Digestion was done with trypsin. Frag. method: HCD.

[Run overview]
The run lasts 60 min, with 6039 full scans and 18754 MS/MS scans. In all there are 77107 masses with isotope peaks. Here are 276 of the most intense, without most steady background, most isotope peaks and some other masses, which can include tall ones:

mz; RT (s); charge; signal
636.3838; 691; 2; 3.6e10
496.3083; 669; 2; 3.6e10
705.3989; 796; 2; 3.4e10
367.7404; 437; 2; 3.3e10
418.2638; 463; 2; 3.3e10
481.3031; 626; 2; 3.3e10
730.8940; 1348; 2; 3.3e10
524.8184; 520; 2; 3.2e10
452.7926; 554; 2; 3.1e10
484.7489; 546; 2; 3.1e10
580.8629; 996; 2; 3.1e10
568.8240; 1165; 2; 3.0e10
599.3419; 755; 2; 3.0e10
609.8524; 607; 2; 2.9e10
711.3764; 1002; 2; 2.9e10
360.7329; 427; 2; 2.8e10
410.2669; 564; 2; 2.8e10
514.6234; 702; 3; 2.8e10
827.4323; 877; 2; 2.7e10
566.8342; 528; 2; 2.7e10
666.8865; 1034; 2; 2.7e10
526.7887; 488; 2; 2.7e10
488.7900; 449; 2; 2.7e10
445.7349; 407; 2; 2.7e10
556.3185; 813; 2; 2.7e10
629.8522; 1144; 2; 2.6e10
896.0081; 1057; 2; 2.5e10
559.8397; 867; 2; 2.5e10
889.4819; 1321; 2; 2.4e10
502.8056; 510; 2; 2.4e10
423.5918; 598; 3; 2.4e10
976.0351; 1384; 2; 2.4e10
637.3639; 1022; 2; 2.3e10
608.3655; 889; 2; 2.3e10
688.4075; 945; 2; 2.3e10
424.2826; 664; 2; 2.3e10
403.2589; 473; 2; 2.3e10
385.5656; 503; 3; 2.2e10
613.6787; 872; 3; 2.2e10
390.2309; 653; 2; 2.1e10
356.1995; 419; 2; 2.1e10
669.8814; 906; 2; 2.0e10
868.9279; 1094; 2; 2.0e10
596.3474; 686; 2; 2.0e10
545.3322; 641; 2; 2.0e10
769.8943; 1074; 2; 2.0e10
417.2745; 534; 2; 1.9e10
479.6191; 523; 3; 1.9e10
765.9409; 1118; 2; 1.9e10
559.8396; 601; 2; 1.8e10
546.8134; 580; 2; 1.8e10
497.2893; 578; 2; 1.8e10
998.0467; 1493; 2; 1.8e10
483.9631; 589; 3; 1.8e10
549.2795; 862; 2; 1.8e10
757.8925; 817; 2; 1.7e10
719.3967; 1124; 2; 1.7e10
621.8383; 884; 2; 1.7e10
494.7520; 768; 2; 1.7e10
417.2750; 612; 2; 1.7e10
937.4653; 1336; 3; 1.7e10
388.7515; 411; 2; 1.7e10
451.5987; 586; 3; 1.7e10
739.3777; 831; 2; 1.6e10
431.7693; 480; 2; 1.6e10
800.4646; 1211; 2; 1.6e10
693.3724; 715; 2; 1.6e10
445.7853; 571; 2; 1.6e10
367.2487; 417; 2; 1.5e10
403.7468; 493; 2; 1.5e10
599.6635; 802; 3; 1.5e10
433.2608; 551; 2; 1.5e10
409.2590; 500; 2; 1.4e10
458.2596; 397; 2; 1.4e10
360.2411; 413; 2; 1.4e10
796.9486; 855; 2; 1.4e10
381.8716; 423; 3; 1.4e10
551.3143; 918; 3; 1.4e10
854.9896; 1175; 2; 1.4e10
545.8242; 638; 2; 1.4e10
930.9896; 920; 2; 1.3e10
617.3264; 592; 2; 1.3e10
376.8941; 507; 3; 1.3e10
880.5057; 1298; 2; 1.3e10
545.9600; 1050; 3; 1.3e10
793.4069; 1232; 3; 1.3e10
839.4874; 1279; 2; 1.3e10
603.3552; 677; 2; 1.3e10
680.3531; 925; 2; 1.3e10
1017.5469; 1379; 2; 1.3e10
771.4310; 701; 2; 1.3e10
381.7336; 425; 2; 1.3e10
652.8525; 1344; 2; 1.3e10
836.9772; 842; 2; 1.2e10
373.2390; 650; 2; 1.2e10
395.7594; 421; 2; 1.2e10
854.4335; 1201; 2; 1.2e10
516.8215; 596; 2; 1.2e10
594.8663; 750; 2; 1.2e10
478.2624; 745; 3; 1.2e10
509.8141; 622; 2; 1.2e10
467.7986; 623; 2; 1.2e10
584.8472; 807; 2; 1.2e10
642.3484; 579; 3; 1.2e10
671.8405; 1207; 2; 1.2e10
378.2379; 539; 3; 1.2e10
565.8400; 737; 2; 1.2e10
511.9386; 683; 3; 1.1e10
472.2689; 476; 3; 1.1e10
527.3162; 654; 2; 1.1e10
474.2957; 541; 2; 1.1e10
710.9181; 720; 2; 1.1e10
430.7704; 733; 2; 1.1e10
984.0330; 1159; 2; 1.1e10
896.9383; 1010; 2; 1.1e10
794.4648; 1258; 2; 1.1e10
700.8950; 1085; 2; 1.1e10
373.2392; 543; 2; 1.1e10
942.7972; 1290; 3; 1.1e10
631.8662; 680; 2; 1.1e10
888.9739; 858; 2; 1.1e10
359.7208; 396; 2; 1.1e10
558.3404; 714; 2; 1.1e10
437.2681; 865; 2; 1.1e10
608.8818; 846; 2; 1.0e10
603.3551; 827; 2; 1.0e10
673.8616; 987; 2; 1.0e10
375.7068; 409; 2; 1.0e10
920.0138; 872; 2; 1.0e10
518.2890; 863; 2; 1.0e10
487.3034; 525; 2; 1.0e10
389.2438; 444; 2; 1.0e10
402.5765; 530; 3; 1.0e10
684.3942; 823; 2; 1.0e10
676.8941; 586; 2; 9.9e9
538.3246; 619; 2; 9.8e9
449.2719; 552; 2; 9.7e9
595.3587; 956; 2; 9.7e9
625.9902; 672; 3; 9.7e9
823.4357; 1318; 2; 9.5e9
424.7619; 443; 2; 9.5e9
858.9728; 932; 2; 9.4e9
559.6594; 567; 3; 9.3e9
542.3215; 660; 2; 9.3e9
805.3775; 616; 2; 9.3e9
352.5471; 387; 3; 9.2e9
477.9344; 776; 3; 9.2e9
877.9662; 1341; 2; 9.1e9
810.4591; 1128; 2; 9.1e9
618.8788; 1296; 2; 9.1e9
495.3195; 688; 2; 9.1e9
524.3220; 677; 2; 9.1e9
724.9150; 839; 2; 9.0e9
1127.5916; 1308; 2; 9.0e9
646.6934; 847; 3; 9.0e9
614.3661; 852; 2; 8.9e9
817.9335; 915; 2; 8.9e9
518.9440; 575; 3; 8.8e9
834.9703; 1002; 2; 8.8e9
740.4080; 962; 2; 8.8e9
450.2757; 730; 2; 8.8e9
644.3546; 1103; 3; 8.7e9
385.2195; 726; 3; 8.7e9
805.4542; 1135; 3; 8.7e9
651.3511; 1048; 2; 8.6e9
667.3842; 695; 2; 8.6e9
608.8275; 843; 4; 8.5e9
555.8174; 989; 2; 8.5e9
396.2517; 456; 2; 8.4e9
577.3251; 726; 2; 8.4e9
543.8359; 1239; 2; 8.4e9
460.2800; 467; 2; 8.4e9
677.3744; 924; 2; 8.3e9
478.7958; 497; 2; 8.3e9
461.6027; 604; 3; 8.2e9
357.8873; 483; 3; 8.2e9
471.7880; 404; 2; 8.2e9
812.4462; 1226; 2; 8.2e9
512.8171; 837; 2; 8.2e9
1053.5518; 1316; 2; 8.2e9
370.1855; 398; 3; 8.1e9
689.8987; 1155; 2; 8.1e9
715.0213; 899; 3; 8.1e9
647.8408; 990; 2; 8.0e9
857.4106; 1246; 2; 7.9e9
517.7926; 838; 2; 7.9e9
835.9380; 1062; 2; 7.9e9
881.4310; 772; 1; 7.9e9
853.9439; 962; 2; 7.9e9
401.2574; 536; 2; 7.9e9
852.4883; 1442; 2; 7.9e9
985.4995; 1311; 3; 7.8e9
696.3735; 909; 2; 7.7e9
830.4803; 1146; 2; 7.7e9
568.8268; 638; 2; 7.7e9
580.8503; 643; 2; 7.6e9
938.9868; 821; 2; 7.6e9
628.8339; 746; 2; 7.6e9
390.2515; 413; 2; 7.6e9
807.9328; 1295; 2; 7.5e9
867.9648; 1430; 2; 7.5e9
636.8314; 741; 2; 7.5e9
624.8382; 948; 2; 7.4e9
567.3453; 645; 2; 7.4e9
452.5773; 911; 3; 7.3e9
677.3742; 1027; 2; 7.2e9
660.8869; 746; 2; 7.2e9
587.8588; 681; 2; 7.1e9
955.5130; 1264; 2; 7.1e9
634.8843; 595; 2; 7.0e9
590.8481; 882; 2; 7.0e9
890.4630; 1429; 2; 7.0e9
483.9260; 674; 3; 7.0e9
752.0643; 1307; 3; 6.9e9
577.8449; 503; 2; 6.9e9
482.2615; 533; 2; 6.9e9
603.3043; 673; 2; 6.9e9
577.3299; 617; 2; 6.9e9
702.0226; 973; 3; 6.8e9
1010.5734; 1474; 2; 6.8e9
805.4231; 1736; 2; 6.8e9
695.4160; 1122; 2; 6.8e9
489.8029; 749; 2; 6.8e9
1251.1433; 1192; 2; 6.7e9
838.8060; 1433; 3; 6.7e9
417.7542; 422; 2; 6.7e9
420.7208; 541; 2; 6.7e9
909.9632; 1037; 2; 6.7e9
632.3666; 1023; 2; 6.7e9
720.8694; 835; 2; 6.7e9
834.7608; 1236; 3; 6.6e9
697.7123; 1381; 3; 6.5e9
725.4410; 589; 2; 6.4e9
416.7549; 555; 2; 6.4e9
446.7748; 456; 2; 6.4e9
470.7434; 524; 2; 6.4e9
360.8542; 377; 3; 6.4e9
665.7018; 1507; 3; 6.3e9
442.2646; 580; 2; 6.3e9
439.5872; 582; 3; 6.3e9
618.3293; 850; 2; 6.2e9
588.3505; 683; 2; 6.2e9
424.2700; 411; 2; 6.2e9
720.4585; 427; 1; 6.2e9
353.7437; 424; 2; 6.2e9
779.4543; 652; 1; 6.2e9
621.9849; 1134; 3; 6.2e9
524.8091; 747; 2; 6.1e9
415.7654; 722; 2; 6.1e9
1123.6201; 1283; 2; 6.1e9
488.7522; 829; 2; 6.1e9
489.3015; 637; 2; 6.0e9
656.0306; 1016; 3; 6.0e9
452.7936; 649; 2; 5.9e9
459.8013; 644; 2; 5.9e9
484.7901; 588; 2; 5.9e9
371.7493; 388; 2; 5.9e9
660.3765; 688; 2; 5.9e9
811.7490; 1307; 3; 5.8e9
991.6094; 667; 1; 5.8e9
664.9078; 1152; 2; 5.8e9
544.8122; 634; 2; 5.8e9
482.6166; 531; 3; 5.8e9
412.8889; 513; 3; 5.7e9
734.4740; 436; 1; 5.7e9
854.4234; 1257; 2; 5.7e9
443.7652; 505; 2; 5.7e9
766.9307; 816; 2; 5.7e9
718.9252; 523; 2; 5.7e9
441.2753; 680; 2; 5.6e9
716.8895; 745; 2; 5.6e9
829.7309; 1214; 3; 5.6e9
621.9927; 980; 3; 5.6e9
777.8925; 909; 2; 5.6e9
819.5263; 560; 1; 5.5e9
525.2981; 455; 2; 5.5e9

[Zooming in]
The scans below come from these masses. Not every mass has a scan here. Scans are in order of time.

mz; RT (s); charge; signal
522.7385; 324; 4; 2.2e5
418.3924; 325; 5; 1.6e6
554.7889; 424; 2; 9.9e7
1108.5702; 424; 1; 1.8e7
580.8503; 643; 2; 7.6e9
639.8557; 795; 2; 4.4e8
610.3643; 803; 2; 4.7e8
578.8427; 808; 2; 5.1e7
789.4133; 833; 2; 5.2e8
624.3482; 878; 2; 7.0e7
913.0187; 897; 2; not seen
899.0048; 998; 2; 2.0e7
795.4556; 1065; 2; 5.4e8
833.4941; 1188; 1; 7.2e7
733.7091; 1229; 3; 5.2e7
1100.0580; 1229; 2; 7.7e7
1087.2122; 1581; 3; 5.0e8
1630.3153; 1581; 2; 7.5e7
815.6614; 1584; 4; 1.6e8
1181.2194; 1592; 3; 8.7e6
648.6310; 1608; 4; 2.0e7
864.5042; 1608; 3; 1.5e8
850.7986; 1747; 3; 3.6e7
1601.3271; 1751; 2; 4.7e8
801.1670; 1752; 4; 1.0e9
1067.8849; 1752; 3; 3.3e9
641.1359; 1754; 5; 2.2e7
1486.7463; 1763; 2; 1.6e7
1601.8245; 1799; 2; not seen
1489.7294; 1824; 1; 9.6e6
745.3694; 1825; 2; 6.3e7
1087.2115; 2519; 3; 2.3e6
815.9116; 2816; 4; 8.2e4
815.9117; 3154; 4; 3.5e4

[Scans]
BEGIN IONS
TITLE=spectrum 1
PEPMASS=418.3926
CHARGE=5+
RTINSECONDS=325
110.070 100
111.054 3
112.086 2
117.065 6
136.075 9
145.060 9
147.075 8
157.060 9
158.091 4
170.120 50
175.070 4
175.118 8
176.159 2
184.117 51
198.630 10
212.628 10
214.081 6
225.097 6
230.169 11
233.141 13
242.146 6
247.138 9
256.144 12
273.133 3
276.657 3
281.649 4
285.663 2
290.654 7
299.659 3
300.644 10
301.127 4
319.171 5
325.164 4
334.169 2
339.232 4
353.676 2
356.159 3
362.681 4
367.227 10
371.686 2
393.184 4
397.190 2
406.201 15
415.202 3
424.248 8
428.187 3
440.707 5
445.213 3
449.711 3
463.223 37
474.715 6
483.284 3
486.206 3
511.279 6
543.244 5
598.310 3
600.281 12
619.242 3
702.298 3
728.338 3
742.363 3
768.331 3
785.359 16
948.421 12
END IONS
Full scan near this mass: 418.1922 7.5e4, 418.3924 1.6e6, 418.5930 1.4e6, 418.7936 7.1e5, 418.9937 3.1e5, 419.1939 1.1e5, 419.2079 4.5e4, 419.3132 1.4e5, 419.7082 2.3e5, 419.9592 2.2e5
Match: [+229.1629]-HGSSSGSSSHYGQHGSGSR 99%
Matched peaks: 110.070 -> H immonium, 184.117 -> b1++, 463.223 -> y5, 785.359 -> y8, 406.201 -> y4, 600.281 -> y6, 948.421 -> y9, 256.144 -> b3++, 230.169 -> intact tag, 300.644 -> y6++, 367.227 -> b1, 212.628 -> b2++, 136.075 -> Y immonium, 157.060 -> int(SS-H2O), 247.138 -> b3-H2O++, 145.060 -> int(GS), 147.075 -> int(SS-CO), 175.118 -> y1, 424.248 -> b2, 290.654 -> b4-H2O++, 511.279 -> b3, 117.065 -> int(GS-CO), 474.715 -> y9++, 225.097 -> int(SH), 543.244 -> y10++, 319.171 -> y3, 339.232 -> a1, 301.127 -> int(HY), 362.681 -> b6-H2O++, 393.184 -> y8++, 175.070 -> int(SS), 158.091 -> y1-NH3, 299.659 -> b4++, 273.133 -> int(HY-CO), 445.213 -> y5-H2O, 598.310 -> b4, 742.363 -> b6, 728.338 -> y7, 449.711 -> b8-H2O++, 415.202 -> b7++, 356.159 -> y7-NH3++, 483.284 -> a3, 702.298 -> y14++, 768.331 -> y8-NH3, 486.206 -> int(HYGQ), 334.169 -> b5-H2O++, 112.086 -> R-NH3 immonium, 371.686 -> b6++

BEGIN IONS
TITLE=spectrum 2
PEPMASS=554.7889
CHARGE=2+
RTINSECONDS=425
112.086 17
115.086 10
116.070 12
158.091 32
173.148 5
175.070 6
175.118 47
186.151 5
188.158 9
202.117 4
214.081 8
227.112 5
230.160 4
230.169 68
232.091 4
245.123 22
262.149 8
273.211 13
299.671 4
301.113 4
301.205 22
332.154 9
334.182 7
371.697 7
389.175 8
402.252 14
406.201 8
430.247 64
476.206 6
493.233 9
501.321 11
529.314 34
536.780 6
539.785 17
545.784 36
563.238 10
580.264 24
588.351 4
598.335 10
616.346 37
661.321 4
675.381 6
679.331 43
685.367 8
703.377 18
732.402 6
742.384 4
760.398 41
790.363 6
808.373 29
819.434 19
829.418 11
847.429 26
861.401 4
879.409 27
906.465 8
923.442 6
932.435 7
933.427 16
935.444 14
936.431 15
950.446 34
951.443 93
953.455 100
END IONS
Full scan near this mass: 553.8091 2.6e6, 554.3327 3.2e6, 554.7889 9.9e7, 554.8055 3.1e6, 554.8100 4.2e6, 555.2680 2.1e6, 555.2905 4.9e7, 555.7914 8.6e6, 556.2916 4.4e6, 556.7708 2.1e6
Match: [+229.1629]-AEVSSGSSR 99%
Matched peaks: 230.169 -> intact tag, 430.247 -> b2, 175.118 -> y1, 679.331 -> y7, 760.398 -> b6, 616.346 -> b4, 545.784 -> parent-H2O++, 529.314 -> b3, 158.091 -> y1-NH3, 808.373 -> y8, 847.429 -> b7, 580.264 -> y6, 301.205 -> b1, 245.123 -> y2-NH3, 819.434 -> a7, 703.377 -> b5, 112.086 -> R-NH3 immonium, 402.252 -> a2, 273.211 -> a1, 829.418 -> b7-H2O, 501.321 -> a3, 598.335 -> b4-H2O, 563.238 -> y6-NH3, 493.233 -> y5, 332.154 -> y3-NH3, 389.175 -> y4-NH3, 406.201 -> y4, 262.149 -> y2, 685.367 -> b5-H2O, 214.081 -> int(SSG-H2O), 790.363 -> y8-H2O, 732.402 -> a6, 476.206 -> y5-NH3, 675.381 -> a5, 175.070 -> int(SS), 661.321 -> y7-H2O, 742.384 -> b6-H2O, 232.091 -> int(SSG), 588.351 -> a4

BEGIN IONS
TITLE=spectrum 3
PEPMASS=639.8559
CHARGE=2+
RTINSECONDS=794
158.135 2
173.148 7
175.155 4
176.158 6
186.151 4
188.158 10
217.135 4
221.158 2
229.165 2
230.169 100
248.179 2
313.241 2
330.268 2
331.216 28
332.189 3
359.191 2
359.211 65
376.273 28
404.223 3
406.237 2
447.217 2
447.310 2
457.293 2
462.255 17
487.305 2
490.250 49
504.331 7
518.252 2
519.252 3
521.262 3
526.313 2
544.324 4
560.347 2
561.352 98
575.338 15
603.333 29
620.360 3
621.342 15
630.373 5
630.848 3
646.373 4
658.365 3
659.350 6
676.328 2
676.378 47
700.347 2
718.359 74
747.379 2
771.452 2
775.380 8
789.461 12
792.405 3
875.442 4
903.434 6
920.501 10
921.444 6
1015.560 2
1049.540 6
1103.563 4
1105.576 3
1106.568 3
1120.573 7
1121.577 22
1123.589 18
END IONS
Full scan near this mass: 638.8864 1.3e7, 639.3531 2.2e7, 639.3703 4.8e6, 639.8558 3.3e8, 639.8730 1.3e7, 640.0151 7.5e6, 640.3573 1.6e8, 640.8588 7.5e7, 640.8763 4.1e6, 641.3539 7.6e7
Match: [+229.1629]-EMLDGQK[+229.1629] 60%; else [+229.1629]-MELDGQK[+229.1629] 5%; else [+229.1629]-MEIDGQK[+229.1629] 5%; else another sequence or form 30%
Matched peaks (best match): 230.169 -> intact tag, 561.352 -> y3, 718.359 -> b4, 359.211 -> b1, 490.250 -> b2, 676.378 -> y4, 603.333 -> b3, 331.216 -> a1, 376.273 -> y1, 462.255 -> a2, 575.338 -> a3, 789.461 -> y5, 920.501 -> y6, 775.380 -> b5, 504.331 -> y2, 659.350 -> y4-NH3, 903.434 -> b6, 875.442 -> a6, 544.324 -> y3-NH3, 630.848 -> parent-H2O++, 658.365 -> y4-H2O, 487.305 -> y2-NH3, 700.347 -> b4-H2O, 771.452 -> y5-H2O

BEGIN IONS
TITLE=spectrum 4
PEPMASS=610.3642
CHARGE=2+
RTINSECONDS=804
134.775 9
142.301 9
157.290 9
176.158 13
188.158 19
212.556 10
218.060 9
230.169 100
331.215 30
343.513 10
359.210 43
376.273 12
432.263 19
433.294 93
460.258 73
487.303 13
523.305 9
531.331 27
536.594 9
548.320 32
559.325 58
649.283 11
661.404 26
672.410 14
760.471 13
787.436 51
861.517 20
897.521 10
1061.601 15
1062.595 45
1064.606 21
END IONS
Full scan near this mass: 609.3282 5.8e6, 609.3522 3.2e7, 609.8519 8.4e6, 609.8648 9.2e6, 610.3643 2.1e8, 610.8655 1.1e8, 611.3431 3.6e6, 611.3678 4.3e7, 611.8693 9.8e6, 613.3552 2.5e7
Match: [+229.1629]-ETVIDGK[+229.1629] 99%
Matched peaks: 230.169 -> intact tag, 433.294 -> y2, 460.258 -> b2, 559.325 -> b3, 787.436 -> b5, 359.210 -> b1, 548.320 -> y3, 331.215 -> a1, 531.331 -> a3, 661.404 -> y4, 861.517 -> y6, 432.263 -> a2, 672.410 -> b4, 760.471 -> y5, 376.273 -> y1

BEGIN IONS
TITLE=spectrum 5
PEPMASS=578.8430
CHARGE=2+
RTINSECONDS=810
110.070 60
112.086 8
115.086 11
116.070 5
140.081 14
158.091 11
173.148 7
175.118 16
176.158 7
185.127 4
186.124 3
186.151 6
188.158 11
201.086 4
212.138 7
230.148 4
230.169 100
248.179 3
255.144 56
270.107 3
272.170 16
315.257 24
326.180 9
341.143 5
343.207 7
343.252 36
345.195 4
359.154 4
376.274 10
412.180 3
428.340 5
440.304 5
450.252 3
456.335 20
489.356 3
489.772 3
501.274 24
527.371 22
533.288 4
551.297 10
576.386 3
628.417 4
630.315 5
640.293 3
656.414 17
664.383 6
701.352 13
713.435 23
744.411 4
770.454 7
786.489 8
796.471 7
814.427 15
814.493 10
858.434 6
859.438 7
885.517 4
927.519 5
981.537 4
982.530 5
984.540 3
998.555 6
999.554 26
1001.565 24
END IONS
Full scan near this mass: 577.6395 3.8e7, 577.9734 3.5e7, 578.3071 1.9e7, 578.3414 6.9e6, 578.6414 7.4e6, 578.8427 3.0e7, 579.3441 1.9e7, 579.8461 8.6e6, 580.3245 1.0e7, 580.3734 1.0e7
Match: [+229.1629]-LIAEGTAPR 99%
Matched peaks: 230.169 -> intact tag, 255.144 -> y2-NH3, 343.252 -> b1, 501.274 -> y5, 315.257 -> a1, 713.435 -> b5, 527.371 -> b3, 456.335 -> b2, 656.414 -> b4, 175.118 -> y1, 272.170 -> y2, 701.352 -> y7, 158.091 -> y1-NH3, 326.180 -> y3-NH3, 112.086 -> R-NH3 immonium, 796.471 -> b6-H2O, 343.207 -> y3, 428.340 -> a2, 630.315 -> y6, 201.086 -> int(AE), 628.417 -> a4, 359.154 -> int(AEGT), 885.517 -> b7, 185.127 -> int(IA)

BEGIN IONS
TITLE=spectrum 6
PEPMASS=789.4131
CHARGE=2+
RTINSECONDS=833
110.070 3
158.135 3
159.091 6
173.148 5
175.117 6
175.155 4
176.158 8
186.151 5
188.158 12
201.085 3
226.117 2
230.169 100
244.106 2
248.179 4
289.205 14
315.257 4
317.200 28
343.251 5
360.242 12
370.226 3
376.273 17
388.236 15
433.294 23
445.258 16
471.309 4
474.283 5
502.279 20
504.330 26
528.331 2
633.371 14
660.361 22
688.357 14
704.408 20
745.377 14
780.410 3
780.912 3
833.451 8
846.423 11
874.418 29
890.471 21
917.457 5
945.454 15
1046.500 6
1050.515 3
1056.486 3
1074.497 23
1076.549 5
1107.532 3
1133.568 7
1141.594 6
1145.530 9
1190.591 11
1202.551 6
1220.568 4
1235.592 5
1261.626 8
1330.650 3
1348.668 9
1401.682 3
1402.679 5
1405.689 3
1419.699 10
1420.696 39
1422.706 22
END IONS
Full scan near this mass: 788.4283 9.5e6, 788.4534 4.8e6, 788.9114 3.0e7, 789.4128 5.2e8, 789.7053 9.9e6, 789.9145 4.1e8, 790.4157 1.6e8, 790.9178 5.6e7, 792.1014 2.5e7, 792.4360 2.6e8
Match: [+229.1629]-SAGGWGEAEAGK[+229.1629] 99%
Matched peaks: 230.169 -> intact tag, 874.418 -> b7, 317.200 -> b1, 504.330 -> y3, 433.294 -> y2, 1074.497 -> b9, 660.361 -> a5, 890.471 -> y7, 704.408 -> y5, 502.279 -> b4, 376.273 -> y1, 445.258 -> b3, 388.236 -> b2, 945.454 -> b8, 289.205 -> a1, 688.357 -> b5, 745.377 -> b6, 633.371 -> y4, 360.242 -> a2, 1190.591 -> y10, 846.423 -> a7, 1145.530 -> b10, 1261.626 -> y11, 833.451 -> y6, 1133.568 -> y9, 159.091 -> W immonium, 1046.500 -> a9, 1202.551 -> b11, 917.457 -> a8, 474.283 -> a4, 1076.549 -> y8, 201.085 -> int(EA), 370.226 -> b2-H2O, 780.912 -> parent-H2O++ isotope, 780.410 -> parent-H2O++, 1056.486 -> b9-H2O, 244.106 -> int(GW)
Looks chimeric with: [+229.1629]-LQGPQTSAEVYR, charge 2, m/z 789.42; its peaks: 175.117 -> y1, 471.309 -> b2, 528.331 -> b3, 1050.515 -> y9, 1107.532 -> y10, 1141.594 -> b9, 1235.592 -> y11

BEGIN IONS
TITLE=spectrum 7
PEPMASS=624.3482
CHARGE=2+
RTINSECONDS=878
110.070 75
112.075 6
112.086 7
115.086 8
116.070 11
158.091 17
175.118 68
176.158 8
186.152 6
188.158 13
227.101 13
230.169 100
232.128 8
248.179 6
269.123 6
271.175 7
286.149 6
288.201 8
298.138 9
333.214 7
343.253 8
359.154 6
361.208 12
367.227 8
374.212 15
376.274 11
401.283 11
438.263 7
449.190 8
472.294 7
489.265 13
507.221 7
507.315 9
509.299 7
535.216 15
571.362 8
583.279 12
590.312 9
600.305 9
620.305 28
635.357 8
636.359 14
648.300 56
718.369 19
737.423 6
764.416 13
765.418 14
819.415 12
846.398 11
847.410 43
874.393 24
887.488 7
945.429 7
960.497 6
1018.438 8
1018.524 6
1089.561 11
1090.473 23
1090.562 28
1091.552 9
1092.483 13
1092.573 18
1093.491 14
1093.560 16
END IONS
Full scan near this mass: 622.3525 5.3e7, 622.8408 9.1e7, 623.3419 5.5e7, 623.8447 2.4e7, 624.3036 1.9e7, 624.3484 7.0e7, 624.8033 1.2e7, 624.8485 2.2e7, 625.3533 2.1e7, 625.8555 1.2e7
Match: [+229.1629]-MQTQEILR 99%
Matched peaks: 230.169 -> intact tag, 175.118 -> y1, 847.410 -> b5, 718.369 -> b4, 158.091 -> y1-NH3, 489.265 -> b2, 361.208 -> b1, 819.415 -> a5, 401.283 -> y3, 590.312 -> b3, 288.201 -> y2, 271.175 -> y2-NH3, 112.086 -> R-NH3 immonium, 887.488 -> y7, 333.214 -> a1, 960.497 -> b6, 359.154 -> int(TQE)

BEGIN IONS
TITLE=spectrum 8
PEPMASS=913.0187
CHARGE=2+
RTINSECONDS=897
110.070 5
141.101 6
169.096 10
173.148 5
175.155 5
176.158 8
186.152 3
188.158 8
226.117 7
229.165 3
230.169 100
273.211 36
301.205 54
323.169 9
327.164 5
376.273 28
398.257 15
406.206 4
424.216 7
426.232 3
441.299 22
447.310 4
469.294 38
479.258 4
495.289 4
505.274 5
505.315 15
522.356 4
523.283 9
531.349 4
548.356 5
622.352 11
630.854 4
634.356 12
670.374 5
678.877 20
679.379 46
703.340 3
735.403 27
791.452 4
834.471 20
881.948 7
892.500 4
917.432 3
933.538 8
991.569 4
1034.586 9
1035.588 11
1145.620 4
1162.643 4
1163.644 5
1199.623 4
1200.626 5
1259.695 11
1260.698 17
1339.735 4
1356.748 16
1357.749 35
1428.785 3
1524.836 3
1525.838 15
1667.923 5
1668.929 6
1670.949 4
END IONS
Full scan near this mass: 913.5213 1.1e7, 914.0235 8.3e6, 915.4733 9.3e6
Match: [+229.1629]-APAPPQTVVTEEK[+229.1629] 99%
Matched peaks: 230.169 -> intact tag, 301.205 -> b1, 469.294 -> b3, 273.211 -> a1, 376.273 -> y1, 735.403 -> y4, 441.299 -> a3, 834.471 -> y5, 678.877 -> y10++, 1356.748 -> y10, 398.257 -> b2, 505.315 -> y2, 634.356 -> y3, 1035.588 -> y7 isotope, 622.352 -> int(PPQTVV), 1259.695 -> y9, 169.096 -> int(PA), 1034.586 -> y7, 523.283 -> int(PPQTV), 323.169 -> int(PPQ), 933.538 -> y6, 424.216 -> int(PPQT), 226.117 -> int(PQ), 141.101 -> int(PA-CO), 327.164 -> int(PQT), 1163.644 -> y8 isotope, 1162.643 -> y8, 991.569 -> b8, 791.452 -> b6, 1145.620 -> y8-NH3, 892.500 -> b7, 1524.836 -> y12, 426.232 -> int(PQTV)

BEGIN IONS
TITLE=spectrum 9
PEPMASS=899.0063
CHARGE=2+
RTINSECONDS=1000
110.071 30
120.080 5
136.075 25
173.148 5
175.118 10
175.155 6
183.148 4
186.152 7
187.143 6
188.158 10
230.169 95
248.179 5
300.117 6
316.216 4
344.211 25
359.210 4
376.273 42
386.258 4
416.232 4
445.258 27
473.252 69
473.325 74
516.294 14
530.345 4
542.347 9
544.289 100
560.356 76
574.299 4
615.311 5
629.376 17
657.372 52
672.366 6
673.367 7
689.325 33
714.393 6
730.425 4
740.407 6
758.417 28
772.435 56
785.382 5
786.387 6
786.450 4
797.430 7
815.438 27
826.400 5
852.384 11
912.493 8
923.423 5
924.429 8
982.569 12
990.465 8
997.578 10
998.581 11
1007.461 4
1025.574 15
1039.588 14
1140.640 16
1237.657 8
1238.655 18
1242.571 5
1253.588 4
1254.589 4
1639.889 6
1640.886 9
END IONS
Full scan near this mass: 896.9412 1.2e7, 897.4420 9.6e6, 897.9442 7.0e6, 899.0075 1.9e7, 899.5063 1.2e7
Match: [+229.1629]-NEAITGPLPDSPK[+229.1629] 99%
Matched peaks: 544.289 -> b3, 230.169 -> intact tag, 560.356 -> y3, 473.325 -> y2, 473.252 -> b2, 772.435 -> y5, 657.372 -> b4, 376.273 -> y1, 758.417 -> b5, 445.258 -> a2, 815.438 -> b6, 344.211 -> b1, 629.376 -> a4, 1140.640 -> y9, 1025.574 -> b8, 516.294 -> a3, 1039.588 -> y8, 982.569 -> y7, 998.581 -> a8 isotope, 997.578 -> a8, 542.347 -> y3-H2O, 912.493 -> b7, 1237.657 -> b10, 797.430 -> b6-H2O, 740.407 -> b5-H2O, 300.117 -> int(PDS), 730.425 -> a5, 316.216 -> a1

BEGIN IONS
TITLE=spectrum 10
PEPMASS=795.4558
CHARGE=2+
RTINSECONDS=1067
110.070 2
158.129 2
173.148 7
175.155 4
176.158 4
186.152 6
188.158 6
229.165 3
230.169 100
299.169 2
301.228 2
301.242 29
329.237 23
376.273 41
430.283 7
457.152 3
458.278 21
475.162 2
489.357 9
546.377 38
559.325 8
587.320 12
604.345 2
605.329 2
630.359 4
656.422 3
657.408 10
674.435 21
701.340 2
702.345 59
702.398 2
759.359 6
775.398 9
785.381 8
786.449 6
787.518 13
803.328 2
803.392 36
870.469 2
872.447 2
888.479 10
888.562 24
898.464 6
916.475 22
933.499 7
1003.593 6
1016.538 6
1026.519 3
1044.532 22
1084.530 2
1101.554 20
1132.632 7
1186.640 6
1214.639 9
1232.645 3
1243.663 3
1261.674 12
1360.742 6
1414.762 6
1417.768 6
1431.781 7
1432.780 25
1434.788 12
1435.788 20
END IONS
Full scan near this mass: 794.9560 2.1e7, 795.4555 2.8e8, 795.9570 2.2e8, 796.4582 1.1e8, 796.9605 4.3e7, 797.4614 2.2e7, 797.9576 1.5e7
Match: [+229.1629]-VEEDTLQGLK[+229.1629] 99%
Matched peaks: 230.169 -> intact tag, 702.345 -> b4, 376.273 -> y1, 546.377 -> y3, 803.392 -> b5, 301.242 -> a1, 888.562 -> y6, 329.237 -> b1, 1044.532 -> b7, 916.475 -> b6, 458.278 -> b2, 674.435 -> y4, 1101.554 -> b8, 787.518 -> y5, 1261.674 -> y9, 587.320 -> b3, 888.479 -> a6, 657.408 -> y4-NH3, 1214.639 -> b9, 489.357 -> y2, 775.398 -> a5, 559.325 -> a3, 785.381 -> b5-H2O, 430.283 -> a2, 1132.632 -> y8, 898.464 -> b6-H2O, 1016.538 -> a7, 1003.593 -> y7, 1186.640 -> a9, 786.449 -> parent-H2O++, 656.422 -> y4-H2O, 1243.663 -> y9-H2O, 1026.519 -> b7-H2O, 299.169 -> int(LQG), 475.162 -> int(EEDT), 1084.530 -> b8-NH3

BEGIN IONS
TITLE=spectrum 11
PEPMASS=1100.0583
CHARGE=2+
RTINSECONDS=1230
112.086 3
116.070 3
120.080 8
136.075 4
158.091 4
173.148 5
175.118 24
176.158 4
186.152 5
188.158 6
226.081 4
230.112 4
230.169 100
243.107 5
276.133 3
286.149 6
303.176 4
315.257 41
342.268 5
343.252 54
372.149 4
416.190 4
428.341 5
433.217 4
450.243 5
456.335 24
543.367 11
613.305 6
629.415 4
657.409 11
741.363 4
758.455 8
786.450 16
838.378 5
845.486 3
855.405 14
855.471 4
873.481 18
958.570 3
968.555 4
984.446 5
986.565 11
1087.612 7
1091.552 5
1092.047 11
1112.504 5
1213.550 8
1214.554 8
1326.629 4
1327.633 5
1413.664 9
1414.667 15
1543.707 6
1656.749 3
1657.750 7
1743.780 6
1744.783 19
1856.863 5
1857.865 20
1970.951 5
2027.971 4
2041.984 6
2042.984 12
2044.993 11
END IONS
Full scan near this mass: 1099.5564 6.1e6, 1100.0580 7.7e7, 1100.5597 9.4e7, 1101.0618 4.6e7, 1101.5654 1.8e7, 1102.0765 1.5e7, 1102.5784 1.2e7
Match: [+229.1629]-ILSNESLTQENQYFQR 99%
Matched peaks: 230.169 -> intact tag, 343.252 -> b1, 315.257 -> a1, 175.118 -> y1, 456.335 -> b2, 873.481 -> b6, 786.450 -> b5, 1414.667 -> y11 isotope, 855.405 -> y6, 543.367 -> b3, 986.565 -> b7, 657.409 -> b4, 1092.047 -> parent-NH3++ isotope, 1413.664 -> y11, 1214.554 -> y9 isotope, 120.080 -> F immonium, 1213.550 -> y9, 758.455 -> a5, 1087.612 -> b8, 1743.780 -> y14, 613.305 -> y4, 286.149 -> y2-NH3, 1856.863 -> y15, 243.107 -> int(NQ), 428.341 -> a2, 450.243 -> y3, 838.378 -> y6-NH3, 1327.633 -> y10 isotope, 1112.504 -> y8, 984.446 -> y7, 1091.552 -> parent-NH3++, 136.075 -> Y immonium, 741.363 -> y5, 303.176 -> y2, 433.217 -> y3-NH3, 230.112 -> int(TQ), 855.471 -> b6-H2O, 1326.629 -> y10, 372.149 -> int(QEN), 629.415 -> a4, 968.555 -> b7-H2O, 158.091 -> y1-NH3, 276.133 -> int(FQ), 112.086 -> R-NH3 immonium, 1656.749 -> y13, 958.570 -> a7, 845.486 -> a6

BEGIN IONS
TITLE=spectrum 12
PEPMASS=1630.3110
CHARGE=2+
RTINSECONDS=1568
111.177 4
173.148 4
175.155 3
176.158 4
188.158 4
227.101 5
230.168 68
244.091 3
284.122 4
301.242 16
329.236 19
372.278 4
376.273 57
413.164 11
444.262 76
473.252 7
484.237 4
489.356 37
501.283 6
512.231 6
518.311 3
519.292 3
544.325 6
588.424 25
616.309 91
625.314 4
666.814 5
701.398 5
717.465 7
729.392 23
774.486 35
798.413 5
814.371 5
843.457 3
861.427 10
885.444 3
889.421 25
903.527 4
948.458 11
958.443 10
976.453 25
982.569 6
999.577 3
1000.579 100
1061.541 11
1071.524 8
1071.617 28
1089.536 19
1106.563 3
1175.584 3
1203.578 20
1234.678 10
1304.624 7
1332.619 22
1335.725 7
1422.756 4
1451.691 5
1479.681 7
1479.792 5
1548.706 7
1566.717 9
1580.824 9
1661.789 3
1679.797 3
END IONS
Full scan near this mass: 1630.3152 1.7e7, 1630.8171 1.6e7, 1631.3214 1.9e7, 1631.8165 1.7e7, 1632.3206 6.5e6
Match: [+229.1629]-VDGDIC[+57.0215]SLNEFSITGSTYAPEGEVLK[+229.1629] 99%
Matched peaks: 1000.579 -> y7, 616.309 -> b4, 444.262 -> b2, 230.168 -> intact tag, 376.273 -> y1, 489.356 -> y2, 774.486 -> y5, 1071.617 -> y8, 976.453 -> b7, 889.421 -> b6, 588.424 -> y3, 729.392 -> b5, 1332.619 -> b10, 1203.578 -> b9, 329.236 -> b1, 1089.536 -> b8, 301.242 -> a1, 413.164 -> int(PEGE), 1061.541 -> a8, 948.458 -> a7, 958.443 -> b7-H2O, 861.427 -> a6, 1234.678 -> y9, 1566.717 -> b12, 1580.824 -> y13, 1071.524 -> b8-H2O, 717.465 -> y4, 1479.681 -> b11, 1335.725 -> y10, 1304.624 -> a10, 1548.706 -> b12-H2O, 512.231 -> int(PEGEV), 982.569 -> y7-H2O, 501.283 -> b3, 701.398 -> a5, 1451.691 -> a11, 227.101 -> int(PE), 903.527 -> y6, 1422.756 -> y11, 625.314 -> int(PEGEVL), 284.122 -> int(PEG), 1175.584 -> a9, 1679.797 -> b13, 1661.789 -> b13-H2O, 244.091 -> int(NE)

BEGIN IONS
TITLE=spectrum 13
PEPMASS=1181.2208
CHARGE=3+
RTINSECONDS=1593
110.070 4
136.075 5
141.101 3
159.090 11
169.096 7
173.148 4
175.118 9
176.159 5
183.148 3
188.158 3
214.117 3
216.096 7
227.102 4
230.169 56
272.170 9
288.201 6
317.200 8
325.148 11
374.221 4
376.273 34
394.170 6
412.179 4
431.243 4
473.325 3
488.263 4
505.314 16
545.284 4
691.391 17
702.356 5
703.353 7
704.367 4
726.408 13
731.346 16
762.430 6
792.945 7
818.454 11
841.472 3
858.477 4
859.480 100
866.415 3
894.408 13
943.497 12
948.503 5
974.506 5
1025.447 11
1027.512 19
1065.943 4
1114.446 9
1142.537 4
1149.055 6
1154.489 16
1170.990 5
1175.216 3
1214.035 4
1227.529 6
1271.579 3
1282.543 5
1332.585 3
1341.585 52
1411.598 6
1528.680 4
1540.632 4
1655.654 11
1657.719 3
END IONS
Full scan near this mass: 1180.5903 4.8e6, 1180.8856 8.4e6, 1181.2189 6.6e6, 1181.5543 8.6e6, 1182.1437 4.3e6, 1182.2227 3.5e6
Match: [+229.1629]-DEDEYM[+15.9949]IQEEEWDRDLLLDPAWEK[+229.1629] 90%
Matched peaks: 859.480 -> y5, 230.169 -> intact tag, 376.273 -> y1, 691.391 -> y3, 505.314 -> y2, 943.497 -> y13++, 159.090 -> W immonium, 317.200 -> a1, 792.945 -> y11++, 762.430 -> y4, 974.506 -> y6, 136.075 -> Y immonium, 1175.216 -> parent-H2O+++, 841.472 -> y5-H2O

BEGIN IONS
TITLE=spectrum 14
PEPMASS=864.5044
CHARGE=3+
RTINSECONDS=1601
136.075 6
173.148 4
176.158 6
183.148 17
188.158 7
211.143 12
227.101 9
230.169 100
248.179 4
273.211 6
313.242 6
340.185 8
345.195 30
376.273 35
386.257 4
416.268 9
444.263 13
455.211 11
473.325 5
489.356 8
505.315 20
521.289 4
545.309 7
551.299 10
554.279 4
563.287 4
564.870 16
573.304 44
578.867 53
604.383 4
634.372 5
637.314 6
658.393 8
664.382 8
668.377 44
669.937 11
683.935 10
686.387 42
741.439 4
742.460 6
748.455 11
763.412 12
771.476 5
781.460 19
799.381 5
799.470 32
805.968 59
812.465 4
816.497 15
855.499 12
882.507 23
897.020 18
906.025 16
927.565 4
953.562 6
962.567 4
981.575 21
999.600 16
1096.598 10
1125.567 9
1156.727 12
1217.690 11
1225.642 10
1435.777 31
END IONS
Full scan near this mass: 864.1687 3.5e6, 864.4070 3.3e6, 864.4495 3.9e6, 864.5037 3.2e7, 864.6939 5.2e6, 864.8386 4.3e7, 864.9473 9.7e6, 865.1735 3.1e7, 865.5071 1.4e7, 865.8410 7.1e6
Match: [+229.1629]-DVELLK[+229.1629]PIEDVTIYEK[+229.1629] 99%
Matched peaks: 230.169 -> intact tag, 805.968 -> b10++, 578.867 -> b6++, 668.377 -> y3, 573.304 -> b3, 686.387 -> b4, 376.273 -> y1, 799.470 -> b5, 1435.777 -> y10, 345.195 -> b1, 882.507 -> y5, 981.575 -> y6, 505.315 -> y2, 781.460 -> y4, 897.020 -> y11++, 183.148 -> int(PI-CO), 906.025 -> b12++, 444.263 -> b2, 211.143 -> int(PI), 1156.727 -> b6, 855.499 -> b11++, 455.211 -> int(PIED), 748.455 -> b9++, 683.935 -> b8++, 1225.642 -> y8, 1096.598 -> y7, 416.268 -> a2, 340.185 -> int(PIE), 658.393 -> a4, 545.309 -> a3, 953.562 -> y12++, 136.075 -> Y immonium, 771.476 -> a5, 962.567 -> b13++, 554.279 -> int(PIEDV)

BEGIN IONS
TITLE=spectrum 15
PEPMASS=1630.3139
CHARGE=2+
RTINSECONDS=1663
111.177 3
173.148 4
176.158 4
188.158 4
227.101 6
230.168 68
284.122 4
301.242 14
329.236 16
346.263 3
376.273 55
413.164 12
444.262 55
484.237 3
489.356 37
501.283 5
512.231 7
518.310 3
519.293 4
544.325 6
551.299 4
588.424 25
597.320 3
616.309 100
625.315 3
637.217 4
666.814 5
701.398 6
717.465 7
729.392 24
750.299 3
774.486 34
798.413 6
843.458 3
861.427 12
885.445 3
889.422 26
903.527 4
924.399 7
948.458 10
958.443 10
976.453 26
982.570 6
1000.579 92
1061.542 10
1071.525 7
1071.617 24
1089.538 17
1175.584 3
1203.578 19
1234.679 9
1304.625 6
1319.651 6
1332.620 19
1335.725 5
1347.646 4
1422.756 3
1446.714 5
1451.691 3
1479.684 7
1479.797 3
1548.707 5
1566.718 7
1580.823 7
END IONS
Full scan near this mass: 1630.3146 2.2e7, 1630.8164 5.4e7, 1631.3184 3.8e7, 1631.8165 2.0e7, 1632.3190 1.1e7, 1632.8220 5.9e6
The same precursor as scan 12, but 2 min later. Recurring here: scan 12's y5, y6, y7, y8, y9, y10, y11 and y13.
Match: [+229.1629]-VDGDIC[+57.0215]SLNEFSITGSTYAPEGEVLK[+229.1629] 99%
Matched peaks: 616.309 -> b4, 1000.579 -> y7, 230.168 -> intact tag, 376.273 -> y1, 444.262 -> b2, 489.356 -> y2, 774.486 -> y5, 976.453 -> b7, 889.422 -> b6, 588.424 -> y3, 729.392 -> b5, 1071.617 -> y8, 1332.620 -> b10, 1203.578 -> b9, 1089.538 -> b8, 329.236 -> b1, 301.242 -> a1, 413.164 -> int(PEGE), 861.427 -> a6, 1061.542 -> a8, 958.443 -> b7-H2O, 948.458 -> a7, 1234.679 -> y9, 1071.525 -> b8-H2O, 1566.718 -> b12, 717.465 -> y4, 1580.823 -> y13, 512.231 -> int(PEGEV), 1479.684 -> b11, 227.101 -> int(PE), 982.570 -> y7-H2O, 1304.625 -> a10, 701.398 -> a5, 501.283 -> b3, 1548.707 -> b12-H2O, 1335.725 -> y10, 903.527 -> y6, 284.122 -> int(PEG), 1451.691 -> a11, 625.315 -> int(PEGEVL), 1175.584 -> a9, 1422.756 -> y11

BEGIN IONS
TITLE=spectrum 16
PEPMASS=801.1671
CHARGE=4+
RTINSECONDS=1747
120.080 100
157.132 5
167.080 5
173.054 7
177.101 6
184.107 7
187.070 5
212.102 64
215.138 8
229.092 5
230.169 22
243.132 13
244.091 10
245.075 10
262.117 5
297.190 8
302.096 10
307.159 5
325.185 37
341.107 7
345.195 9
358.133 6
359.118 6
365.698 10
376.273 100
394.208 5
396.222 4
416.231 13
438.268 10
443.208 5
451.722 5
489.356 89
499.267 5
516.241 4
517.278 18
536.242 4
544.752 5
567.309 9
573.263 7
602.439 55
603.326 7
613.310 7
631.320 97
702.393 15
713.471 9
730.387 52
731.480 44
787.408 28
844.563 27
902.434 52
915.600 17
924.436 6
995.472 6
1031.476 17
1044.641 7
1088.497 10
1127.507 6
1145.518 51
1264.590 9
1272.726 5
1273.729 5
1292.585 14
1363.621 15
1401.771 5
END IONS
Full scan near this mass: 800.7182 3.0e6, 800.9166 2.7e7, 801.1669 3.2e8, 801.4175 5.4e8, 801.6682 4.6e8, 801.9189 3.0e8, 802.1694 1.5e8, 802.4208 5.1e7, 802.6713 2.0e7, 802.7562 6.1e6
Match: [+229.1629]-DATNVGDEGGFAPNILENNEALELLK[+229.1629] 99%
Matched peaks: 120.080 -> F immonium, 376.273 -> y1, 631.320 -> b4, 489.356 -> y2, 212.102 -> int(PN), 602.439 -> y3, 902.434 -> b7, 730.387 -> b5, 1145.518 -> b10, 731.480 -> y4, 325.185 -> int(PNI), 787.408 -> b6, 844.563 -> y5, 230.169 -> intact tag, 517.278 -> b3, 915.600 -> y6, 1031.476 -> b8, 1363.621 -> b12, 702.393 -> a5, 1292.585 -> b11, 243.132 -> int(LE), 416.231 -> b2, 245.075 -> int(DE), 438.268 -> int(PNIL), 302.096 -> int(GDE), 1088.497 -> b9, 244.091 -> int(EN), 1264.590 -> a11, 713.471 -> y4-H2O, 345.195 -> b1, 567.309 -> int(PNILE), 215.138 -> int(LE-CO), 173.054 -> int(GD), 603.326 -> a4, 184.107 -> int(PN-CO), 1044.641 -> y7, 613.310 -> b4-H2O, 1127.507 -> b10-H2O, 358.133 -> int(ENN), 359.118 -> int(GDEG), 1273.729 -> y9 isotope, 499.267 -> b3-H2O, 443.208 -> int(EALE), 229.092 -> int(NN), 187.070 -> int(EG), 1272.726 -> y9, 1401.771 -> y10, 262.117 -> int(GGF), 396.222 -> int(APNI)

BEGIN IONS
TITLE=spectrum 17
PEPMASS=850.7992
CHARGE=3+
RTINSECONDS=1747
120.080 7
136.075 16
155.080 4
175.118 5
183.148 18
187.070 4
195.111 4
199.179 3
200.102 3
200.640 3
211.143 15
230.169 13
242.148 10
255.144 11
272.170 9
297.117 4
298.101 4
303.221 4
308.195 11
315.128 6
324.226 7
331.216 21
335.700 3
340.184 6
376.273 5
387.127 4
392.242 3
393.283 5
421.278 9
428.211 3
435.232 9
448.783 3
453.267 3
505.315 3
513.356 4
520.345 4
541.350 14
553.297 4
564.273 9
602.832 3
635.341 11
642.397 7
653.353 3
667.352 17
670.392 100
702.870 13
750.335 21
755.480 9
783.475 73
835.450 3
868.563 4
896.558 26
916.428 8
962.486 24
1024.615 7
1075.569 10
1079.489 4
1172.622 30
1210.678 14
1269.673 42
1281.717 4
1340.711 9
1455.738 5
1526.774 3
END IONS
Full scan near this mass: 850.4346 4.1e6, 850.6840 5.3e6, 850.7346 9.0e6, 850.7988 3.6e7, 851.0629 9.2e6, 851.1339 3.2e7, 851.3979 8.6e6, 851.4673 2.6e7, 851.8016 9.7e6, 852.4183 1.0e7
Match: [+229.1629]-TPIEILQADAPPIIVGEEYPR 99%
Matched peaks: 670.392 -> b4, 783.475 -> b5, 1269.673 -> y11, 1172.622 -> y10, 896.558 -> b6, 962.486 -> y8, 750.335 -> y6, 331.216 -> b1, 183.148 -> int(PI-CO), 136.075 -> Y immonium, 211.143 -> int(PI), 541.350 -> b3, 1210.678 -> b9, 230.169 -> intact tag, 635.341 -> y11++, 308.195 -> int(PPI), 255.144 -> y2-NH3, 1075.569 -> y9, 242.148 -> int(LQ), 435.232 -> y3, 421.278 -> int(PPII), 755.480 -> a5, 1340.711 -> y12, 272.170 -> y2, 564.273 -> y4, 642.397 -> a4, 324.226 -> int(PII), 1024.615 -> b7, 315.128 -> int(QAD), 340.184 -> int(PIE), 1455.738 -> y13, 175.118 -> y1, 513.356 -> a3, 1281.717 -> b10, 520.345 -> int(PPIIV), 187.070 -> int(AD), 303.221 -> a1, 195.111 -> int(PP), 868.563 -> a6, 453.267 -> int(PIEI), 428.211 -> int(LQAD), 1526.774 -> y14, 200.102 -> int(QA)

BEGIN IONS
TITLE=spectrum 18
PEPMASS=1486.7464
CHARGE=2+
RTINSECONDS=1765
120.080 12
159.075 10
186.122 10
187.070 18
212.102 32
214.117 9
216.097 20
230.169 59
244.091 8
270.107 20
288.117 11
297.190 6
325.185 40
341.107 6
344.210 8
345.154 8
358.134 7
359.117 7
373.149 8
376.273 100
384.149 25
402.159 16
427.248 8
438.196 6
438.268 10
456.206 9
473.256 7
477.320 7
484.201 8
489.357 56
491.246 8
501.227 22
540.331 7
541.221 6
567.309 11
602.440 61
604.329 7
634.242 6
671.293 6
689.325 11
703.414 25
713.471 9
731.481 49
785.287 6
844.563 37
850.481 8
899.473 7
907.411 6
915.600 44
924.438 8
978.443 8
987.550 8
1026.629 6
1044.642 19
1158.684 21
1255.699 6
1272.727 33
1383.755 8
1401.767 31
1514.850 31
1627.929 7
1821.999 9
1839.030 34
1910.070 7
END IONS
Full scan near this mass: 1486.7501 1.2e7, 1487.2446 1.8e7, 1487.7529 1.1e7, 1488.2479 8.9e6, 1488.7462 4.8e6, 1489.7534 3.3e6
Compared with scan 16, this peptide measures about 229.16 Da lighter. Shared peaks include scan 16's y2, y3, y4, y5, y6, y7, y9 and y10. Moved by the same mass: scan 16's b2 to 187.070, b3 to 288.117, b4 to 402.159, b5 to 501.227.
Match: DATNVGDEGGFAPNILENNEALELLK[+229.1629] 99%
Matched peaks: 376.273 -> y1, 602.440 -> y3, 230.169 -> intact tag, 489.357 -> y2, 731.481 -> y4, 915.600 -> y6, 325.185 -> int(PNI), 844.563 -> y5, 1839.030 -> y14, 1272.727 -> y9, 212.102 -> int(PN), 1514.850 -> y11, 1401.767 -> y10, 384.149 -> b4-H2O, 501.227 -> b5, 1158.684 -> y8, 216.097 -> int(TN), 270.107 -> b3-H2O, 1044.642 -> y7, 187.070 -> b2, 402.159 -> b4, 120.080 -> F immonium, 567.309 -> int(PNILE), 288.117 -> b3, 438.268 -> int(PNIL), 159.075 -> a2, 186.122 -> int(NV-CO), 1821.999 -> y14-NH3, 214.117 -> int(NV), 713.471 -> y4-H2O, 244.091 -> int(EN), 427.248 -> int(ALEL), 1383.755 -> y10-H2O, 484.201 -> b5-NH3, 1910.070 -> y15, 358.134 -> int(ENN), 359.117 -> int(GDEG), 1627.929 -> y12, 541.221 -> b6-NH3, 1255.699 -> y9-NH3, 1026.629 -> y7-H2O, 785.287 -> b8-NH3

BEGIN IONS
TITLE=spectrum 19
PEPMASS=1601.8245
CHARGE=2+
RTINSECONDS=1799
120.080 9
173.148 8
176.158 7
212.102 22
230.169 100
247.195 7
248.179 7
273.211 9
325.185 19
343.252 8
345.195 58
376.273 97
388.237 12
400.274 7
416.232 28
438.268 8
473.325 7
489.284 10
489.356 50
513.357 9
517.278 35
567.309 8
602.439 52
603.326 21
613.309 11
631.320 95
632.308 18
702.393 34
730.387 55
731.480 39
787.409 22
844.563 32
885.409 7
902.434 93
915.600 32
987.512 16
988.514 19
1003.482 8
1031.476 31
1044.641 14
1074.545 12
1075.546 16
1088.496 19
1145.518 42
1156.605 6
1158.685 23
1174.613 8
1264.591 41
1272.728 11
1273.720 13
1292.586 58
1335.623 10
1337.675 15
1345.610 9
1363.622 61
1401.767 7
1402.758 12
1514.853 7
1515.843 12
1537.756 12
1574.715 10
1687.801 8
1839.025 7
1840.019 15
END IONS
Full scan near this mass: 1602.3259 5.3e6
Match: [+229.1629]-DATNVGDEGGFAPNILENNEALELLK[+229.1629] at M+1 65%; else [+229.1629]-DATNVGDEGGFAPNILEN[+0.9840]NEALELLK[+229.1629] 25%; else another sequence or form 10%
Deamidation and a 13C precursor both add about 1 Da.
Matched peaks (best match): 230.169 -> intact tag, 376.273 -> y1, 631.320 -> b4, 902.434 -> b7, 1363.622 -> b12, 1292.586 -> b11, 345.195 -> b1, 730.387 -> b5, 602.439 -> y3, 489.356 -> y2, 1145.518 -> b10, 1264.591 -> a11, 731.480 -> y4, 517.278 -> b3, 702.393 -> a5, 915.600 -> y6, 844.563 -> y5, 1031.476 -> b8, 416.232 -> b2, 1158.685 -> y8, 212.102 -> int(PN), 787.409 -> b6, 603.326 -> a4, 325.185 -> int(PNI), 1088.496 -> b9, 1840.019 -> y14 isotope, 1044.641 -> y7, 388.237 -> a2, 613.309 -> b4-H2O, 1272.728 -> y9, 489.284 -> a3, 1335.623 -> a12, 1574.715 -> b14, 1345.610 -> b12-H2O, 120.080 -> F immonium, 438.268 -> int(PNIL), 567.309 -> int(PNILE), 1003.482 -> a8, 1687.801 -> b15, 1401.767 -> y10, 1839.025 -> y14, 885.409 -> b7-NH3, 1514.853 -> y11

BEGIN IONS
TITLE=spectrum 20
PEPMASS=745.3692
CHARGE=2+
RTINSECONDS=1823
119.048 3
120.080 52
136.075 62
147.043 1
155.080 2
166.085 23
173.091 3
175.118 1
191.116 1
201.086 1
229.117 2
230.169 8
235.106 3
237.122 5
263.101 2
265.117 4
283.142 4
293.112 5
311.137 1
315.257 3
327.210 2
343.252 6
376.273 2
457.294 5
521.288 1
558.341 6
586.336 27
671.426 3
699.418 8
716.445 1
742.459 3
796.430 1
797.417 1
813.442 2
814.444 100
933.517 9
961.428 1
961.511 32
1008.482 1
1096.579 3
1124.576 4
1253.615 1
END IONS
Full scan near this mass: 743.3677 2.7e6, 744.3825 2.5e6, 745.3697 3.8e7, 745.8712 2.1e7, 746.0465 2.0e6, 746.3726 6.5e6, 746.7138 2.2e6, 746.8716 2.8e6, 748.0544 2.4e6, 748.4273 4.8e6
Match: [+229.1629]-LNEIDFYEAF 99%
Matched peaks: 814.444 -> b5, 136.075 -> Y immonium, 120.080 -> F immonium, 961.511 -> b6, 586.336 -> b3, 166.085 -> y1, 933.517 -> a6, 699.418 -> b4, 230.169 -> intact tag, 558.341 -> a3, 343.252 -> b1, 457.294 -> b2, 237.122 -> y2, 293.112 -> int(YE), 283.142 -> int(FY-CO), 1124.576 -> b7, 265.117 -> int(YE-CO), 173.091 -> int(EA-CO), 235.106 -> int(DF-CO), 1096.579 -> a7, 315.257 -> a1, 671.426 -> a4, 229.117 -> int(ID), 263.101 -> int(DF), 311.137 -> int(FY), 1253.615 -> b8, 796.430 -> b5-H2O, 797.417 -> b5-NH3, 201.086 -> int(EA)

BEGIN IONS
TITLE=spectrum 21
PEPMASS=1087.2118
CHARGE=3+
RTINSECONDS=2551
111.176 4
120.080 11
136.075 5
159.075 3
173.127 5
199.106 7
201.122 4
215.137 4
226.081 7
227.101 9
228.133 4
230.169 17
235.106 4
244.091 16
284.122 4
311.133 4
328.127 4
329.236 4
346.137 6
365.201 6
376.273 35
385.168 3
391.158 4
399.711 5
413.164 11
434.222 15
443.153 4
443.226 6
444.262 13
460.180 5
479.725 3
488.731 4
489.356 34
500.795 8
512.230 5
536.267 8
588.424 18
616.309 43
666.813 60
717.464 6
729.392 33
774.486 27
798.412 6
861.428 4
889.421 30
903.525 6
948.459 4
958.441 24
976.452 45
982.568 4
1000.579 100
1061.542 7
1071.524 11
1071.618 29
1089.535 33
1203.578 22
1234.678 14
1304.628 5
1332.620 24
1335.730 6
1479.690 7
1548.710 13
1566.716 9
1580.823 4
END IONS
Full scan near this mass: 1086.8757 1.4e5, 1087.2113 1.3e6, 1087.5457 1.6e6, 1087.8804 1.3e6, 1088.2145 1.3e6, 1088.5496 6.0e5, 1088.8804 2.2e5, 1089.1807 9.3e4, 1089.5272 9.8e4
Same neutral mass as scan 15, in a different charge state, but 15 min later. Shared peaks include scan 15's y4, y5, y6, y7, y8, y9, y10 and y13.
Match: [+229.1629]-VDGDIC[+57.0215]SLNEFSITGSTYAPEGEVLK[+229.1629] 99%
Matched peaks: 1000.579 -> y7, 976.452 -> b7, 616.309 -> b4, 376.273 -> y1, 489.356 -> y2, 729.392 -> b5, 1089.535 -> b8, 889.421 -> b6, 1071.618 -> y8, 774.486 -> y5, 1332.620 -> b10, 958.441 -> b7-H2O, 1203.578 -> b9, 588.424 -> y3, 230.169 -> intact tag, 244.091 -> int(NE), 1234.678 -> y9, 444.262 -> b2, 1548.710 -> b12-H2O, 120.080 -> F immonium, 1071.524 -> b8-H2O, 413.164 -> int(PEGE), 1566.716 -> b12, 227.101 -> int(PE), 500.795 -> y7++, 1479.690 -> b11, 1061.542 -> a8, 226.081 -> int(NE-H2O), 199.106 -> int(PE-CO), 717.464 -> y4, 903.525 -> y6, 1335.730 -> y10, 173.127 -> int(SL-CO), 512.230 -> int(PEGEV), 136.075 -> Y immonium, 1304.628 -> a10, 861.428 -> a6, 329.236 -> b1, 948.459 -> a7, 201.122 -> int(SL), 982.568 -> y7-H2O, 235.106 -> int(FS), 391.158 -> int(NEF), 215.137 -> int(IT), 284.122 -> int(PEG), 228.133 -> int(LN), 1580.823 -> y13, 159.075 -> int(TG)

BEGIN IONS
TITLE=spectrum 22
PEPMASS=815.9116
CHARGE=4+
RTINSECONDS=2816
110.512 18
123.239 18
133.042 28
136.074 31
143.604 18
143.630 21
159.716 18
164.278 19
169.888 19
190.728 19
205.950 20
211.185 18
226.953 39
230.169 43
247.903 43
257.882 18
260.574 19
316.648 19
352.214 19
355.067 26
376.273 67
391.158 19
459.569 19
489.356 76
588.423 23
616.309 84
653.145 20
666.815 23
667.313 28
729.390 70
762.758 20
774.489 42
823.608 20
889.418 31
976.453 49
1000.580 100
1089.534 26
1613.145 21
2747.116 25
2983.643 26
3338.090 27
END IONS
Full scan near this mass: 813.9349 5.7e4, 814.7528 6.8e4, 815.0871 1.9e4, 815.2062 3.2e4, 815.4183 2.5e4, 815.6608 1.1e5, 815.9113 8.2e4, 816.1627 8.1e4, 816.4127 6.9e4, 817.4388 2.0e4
Match: [+229.1629]-VDGDIC[+57.0215]SLNEFSITGSTYAPEGEVLK[+229.1629] at M+1 90%
Matched peaks: 1000.580 -> y7, 616.309 -> b4, 489.356 -> y2, 729.390 -> b5, 376.273 -> y1, 976.453 -> b7, 230.169 -> intact tag, 774.489 -> y5, 889.418 -> b6, 136.074 -> Y immonium, 133.042 -> C(cam) immonium, 1089.534 -> b8, 588.423 -> y3, 391.158 -> int(NEF)

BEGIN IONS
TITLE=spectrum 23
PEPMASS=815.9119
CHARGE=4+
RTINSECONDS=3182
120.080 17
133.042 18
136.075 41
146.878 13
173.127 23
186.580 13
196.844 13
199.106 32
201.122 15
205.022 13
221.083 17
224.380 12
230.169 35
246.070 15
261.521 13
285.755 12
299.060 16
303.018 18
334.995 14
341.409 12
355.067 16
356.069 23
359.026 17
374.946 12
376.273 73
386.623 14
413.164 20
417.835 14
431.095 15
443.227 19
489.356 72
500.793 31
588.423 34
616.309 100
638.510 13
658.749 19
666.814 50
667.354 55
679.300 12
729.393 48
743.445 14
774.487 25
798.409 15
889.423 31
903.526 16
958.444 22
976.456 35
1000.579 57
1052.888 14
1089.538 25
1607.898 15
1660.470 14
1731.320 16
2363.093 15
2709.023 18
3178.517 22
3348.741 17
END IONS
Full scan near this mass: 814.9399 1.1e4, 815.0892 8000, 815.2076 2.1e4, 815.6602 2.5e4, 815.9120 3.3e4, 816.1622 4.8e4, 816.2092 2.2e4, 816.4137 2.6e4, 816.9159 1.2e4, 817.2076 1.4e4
Match: [+229.1629]-VDGDIC[+57.0215]SLNEFSITGSTYAPEGEVLK[+229.1629] at M+1 90%
Matched peaks: 616.309 -> b4, 376.273 -> y1, 489.356 -> y2, 1000.579 -> y7, 729.393 -> b5, 136.075 -> Y immonium, 230.169 -> intact tag, 976.456 -> b7, 588.423 -> y3, 889.423 -> b6, 500.793 -> y7++, 1089.538 -> b8, 774.487 -> y5, 173.127 -> int(SL-CO), 958.444 -> b7-H2O, 413.164 -> int(PEGE), 133.042 -> C(cam) immonium, 120.080 -> F immonium, 903.526 -> y6, 201.122 -> int(SL)

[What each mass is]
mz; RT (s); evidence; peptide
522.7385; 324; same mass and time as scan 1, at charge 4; [+229.1629]-HGSSSGSSSHYGQHGSGSR
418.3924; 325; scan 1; [+229.1629]-HGSSSGSSSHYGQHGSGSR
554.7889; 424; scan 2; [+229.1629]-AEVSSGSSR
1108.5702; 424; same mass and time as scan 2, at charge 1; [+229.1629]-AEVSSGSSR
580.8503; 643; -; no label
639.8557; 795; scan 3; [+229.1629]-EMLDGQK[+229.1629] (uncertain)
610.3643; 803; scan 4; [+229.1629]-ETVIDGK[+229.1629]
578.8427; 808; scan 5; [+229.1629]-LIAEGTAPR
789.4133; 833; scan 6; [+229.1629]-SAGGWGEAEAGK[+229.1629]
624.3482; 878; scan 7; [+229.1629]-MQTQEILR
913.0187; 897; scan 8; [+229.1629]-APAPPQTVVTEEK[+229.1629]
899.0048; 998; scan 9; [+229.1629]-NEAITGPLPDSPK[+229.1629]
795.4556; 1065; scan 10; [+229.1629]-VEEDTLQGLK[+229.1629]
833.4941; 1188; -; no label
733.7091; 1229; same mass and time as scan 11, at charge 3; [+229.1629]-ILSNESLTQENQYFQR
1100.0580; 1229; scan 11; [+229.1629]-ILSNESLTQENQYFQR
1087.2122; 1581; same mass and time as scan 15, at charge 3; [+229.1629]-VDGDIC[+57.0215]SLNEFSITGSTYAPEGEVLK[+229.1629]
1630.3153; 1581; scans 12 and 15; [+229.1629]-VDGDIC[+57.0215]SLNEFSITGSTYAPEGEVLK[+229.1629]
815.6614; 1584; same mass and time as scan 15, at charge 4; [+229.1629]-VDGDIC[+57.0215]SLNEFSITGSTYAPEGEVLK[+229.1629]
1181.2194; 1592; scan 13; [+229.1629]-DEDEYM[+15.9949]IQEEEWDRDLLLDPAWEK[+229.1629]
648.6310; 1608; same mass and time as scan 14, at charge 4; [+229.1629]-DVELLK[+229.1629]PIEDVTIYEK[+229.1629]
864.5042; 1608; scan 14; [+229.1629]-DVELLK[+229.1629]PIEDVTIYEK[+229.1629]
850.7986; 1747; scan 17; [+229.1629]-TPIEILQADAPPIIVGEEYPR
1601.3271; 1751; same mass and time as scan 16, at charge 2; [+229.1629]-DATNVGDEGGFAPNILENNEALELLK[+229.1629]
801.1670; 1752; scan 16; [+229.1629]-DATNVGDEGGFAPNILENNEALELLK[+229.1629]
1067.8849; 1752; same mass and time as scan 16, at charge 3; [+229.1629]-DATNVGDEGGFAPNILENNEALELLK[+229.1629]
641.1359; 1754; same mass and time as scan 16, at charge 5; [+229.1629]-DATNVGDEGGFAPNILENNEALELLK[+229.1629]
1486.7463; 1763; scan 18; DATNVGDEGGFAPNILENNEALELLK[+229.1629]
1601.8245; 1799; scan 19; [+229.1629]-DATNVGDEGGFAPNILENNEALELLK[+229.1629] at M+1 (uncertain)
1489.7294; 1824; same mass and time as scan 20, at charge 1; [+229.1629]-LNEIDFYEAF
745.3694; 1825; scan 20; [+229.1629]-LNEIDFYEAF
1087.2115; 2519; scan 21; [+229.1629]-VDGDIC[+57.0215]SLNEFSITGSTYAPEGEVLK[+229.1629]
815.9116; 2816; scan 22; [+229.1629]-VDGDIC[+57.0215]SLNEFSITGSTYAPEGEVLK[+229.1629] at M+1
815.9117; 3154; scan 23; [+229.1629]-VDGDIC[+57.0215]SLNEFSITGSTYAPEGEVLK[+229.1629] at M+1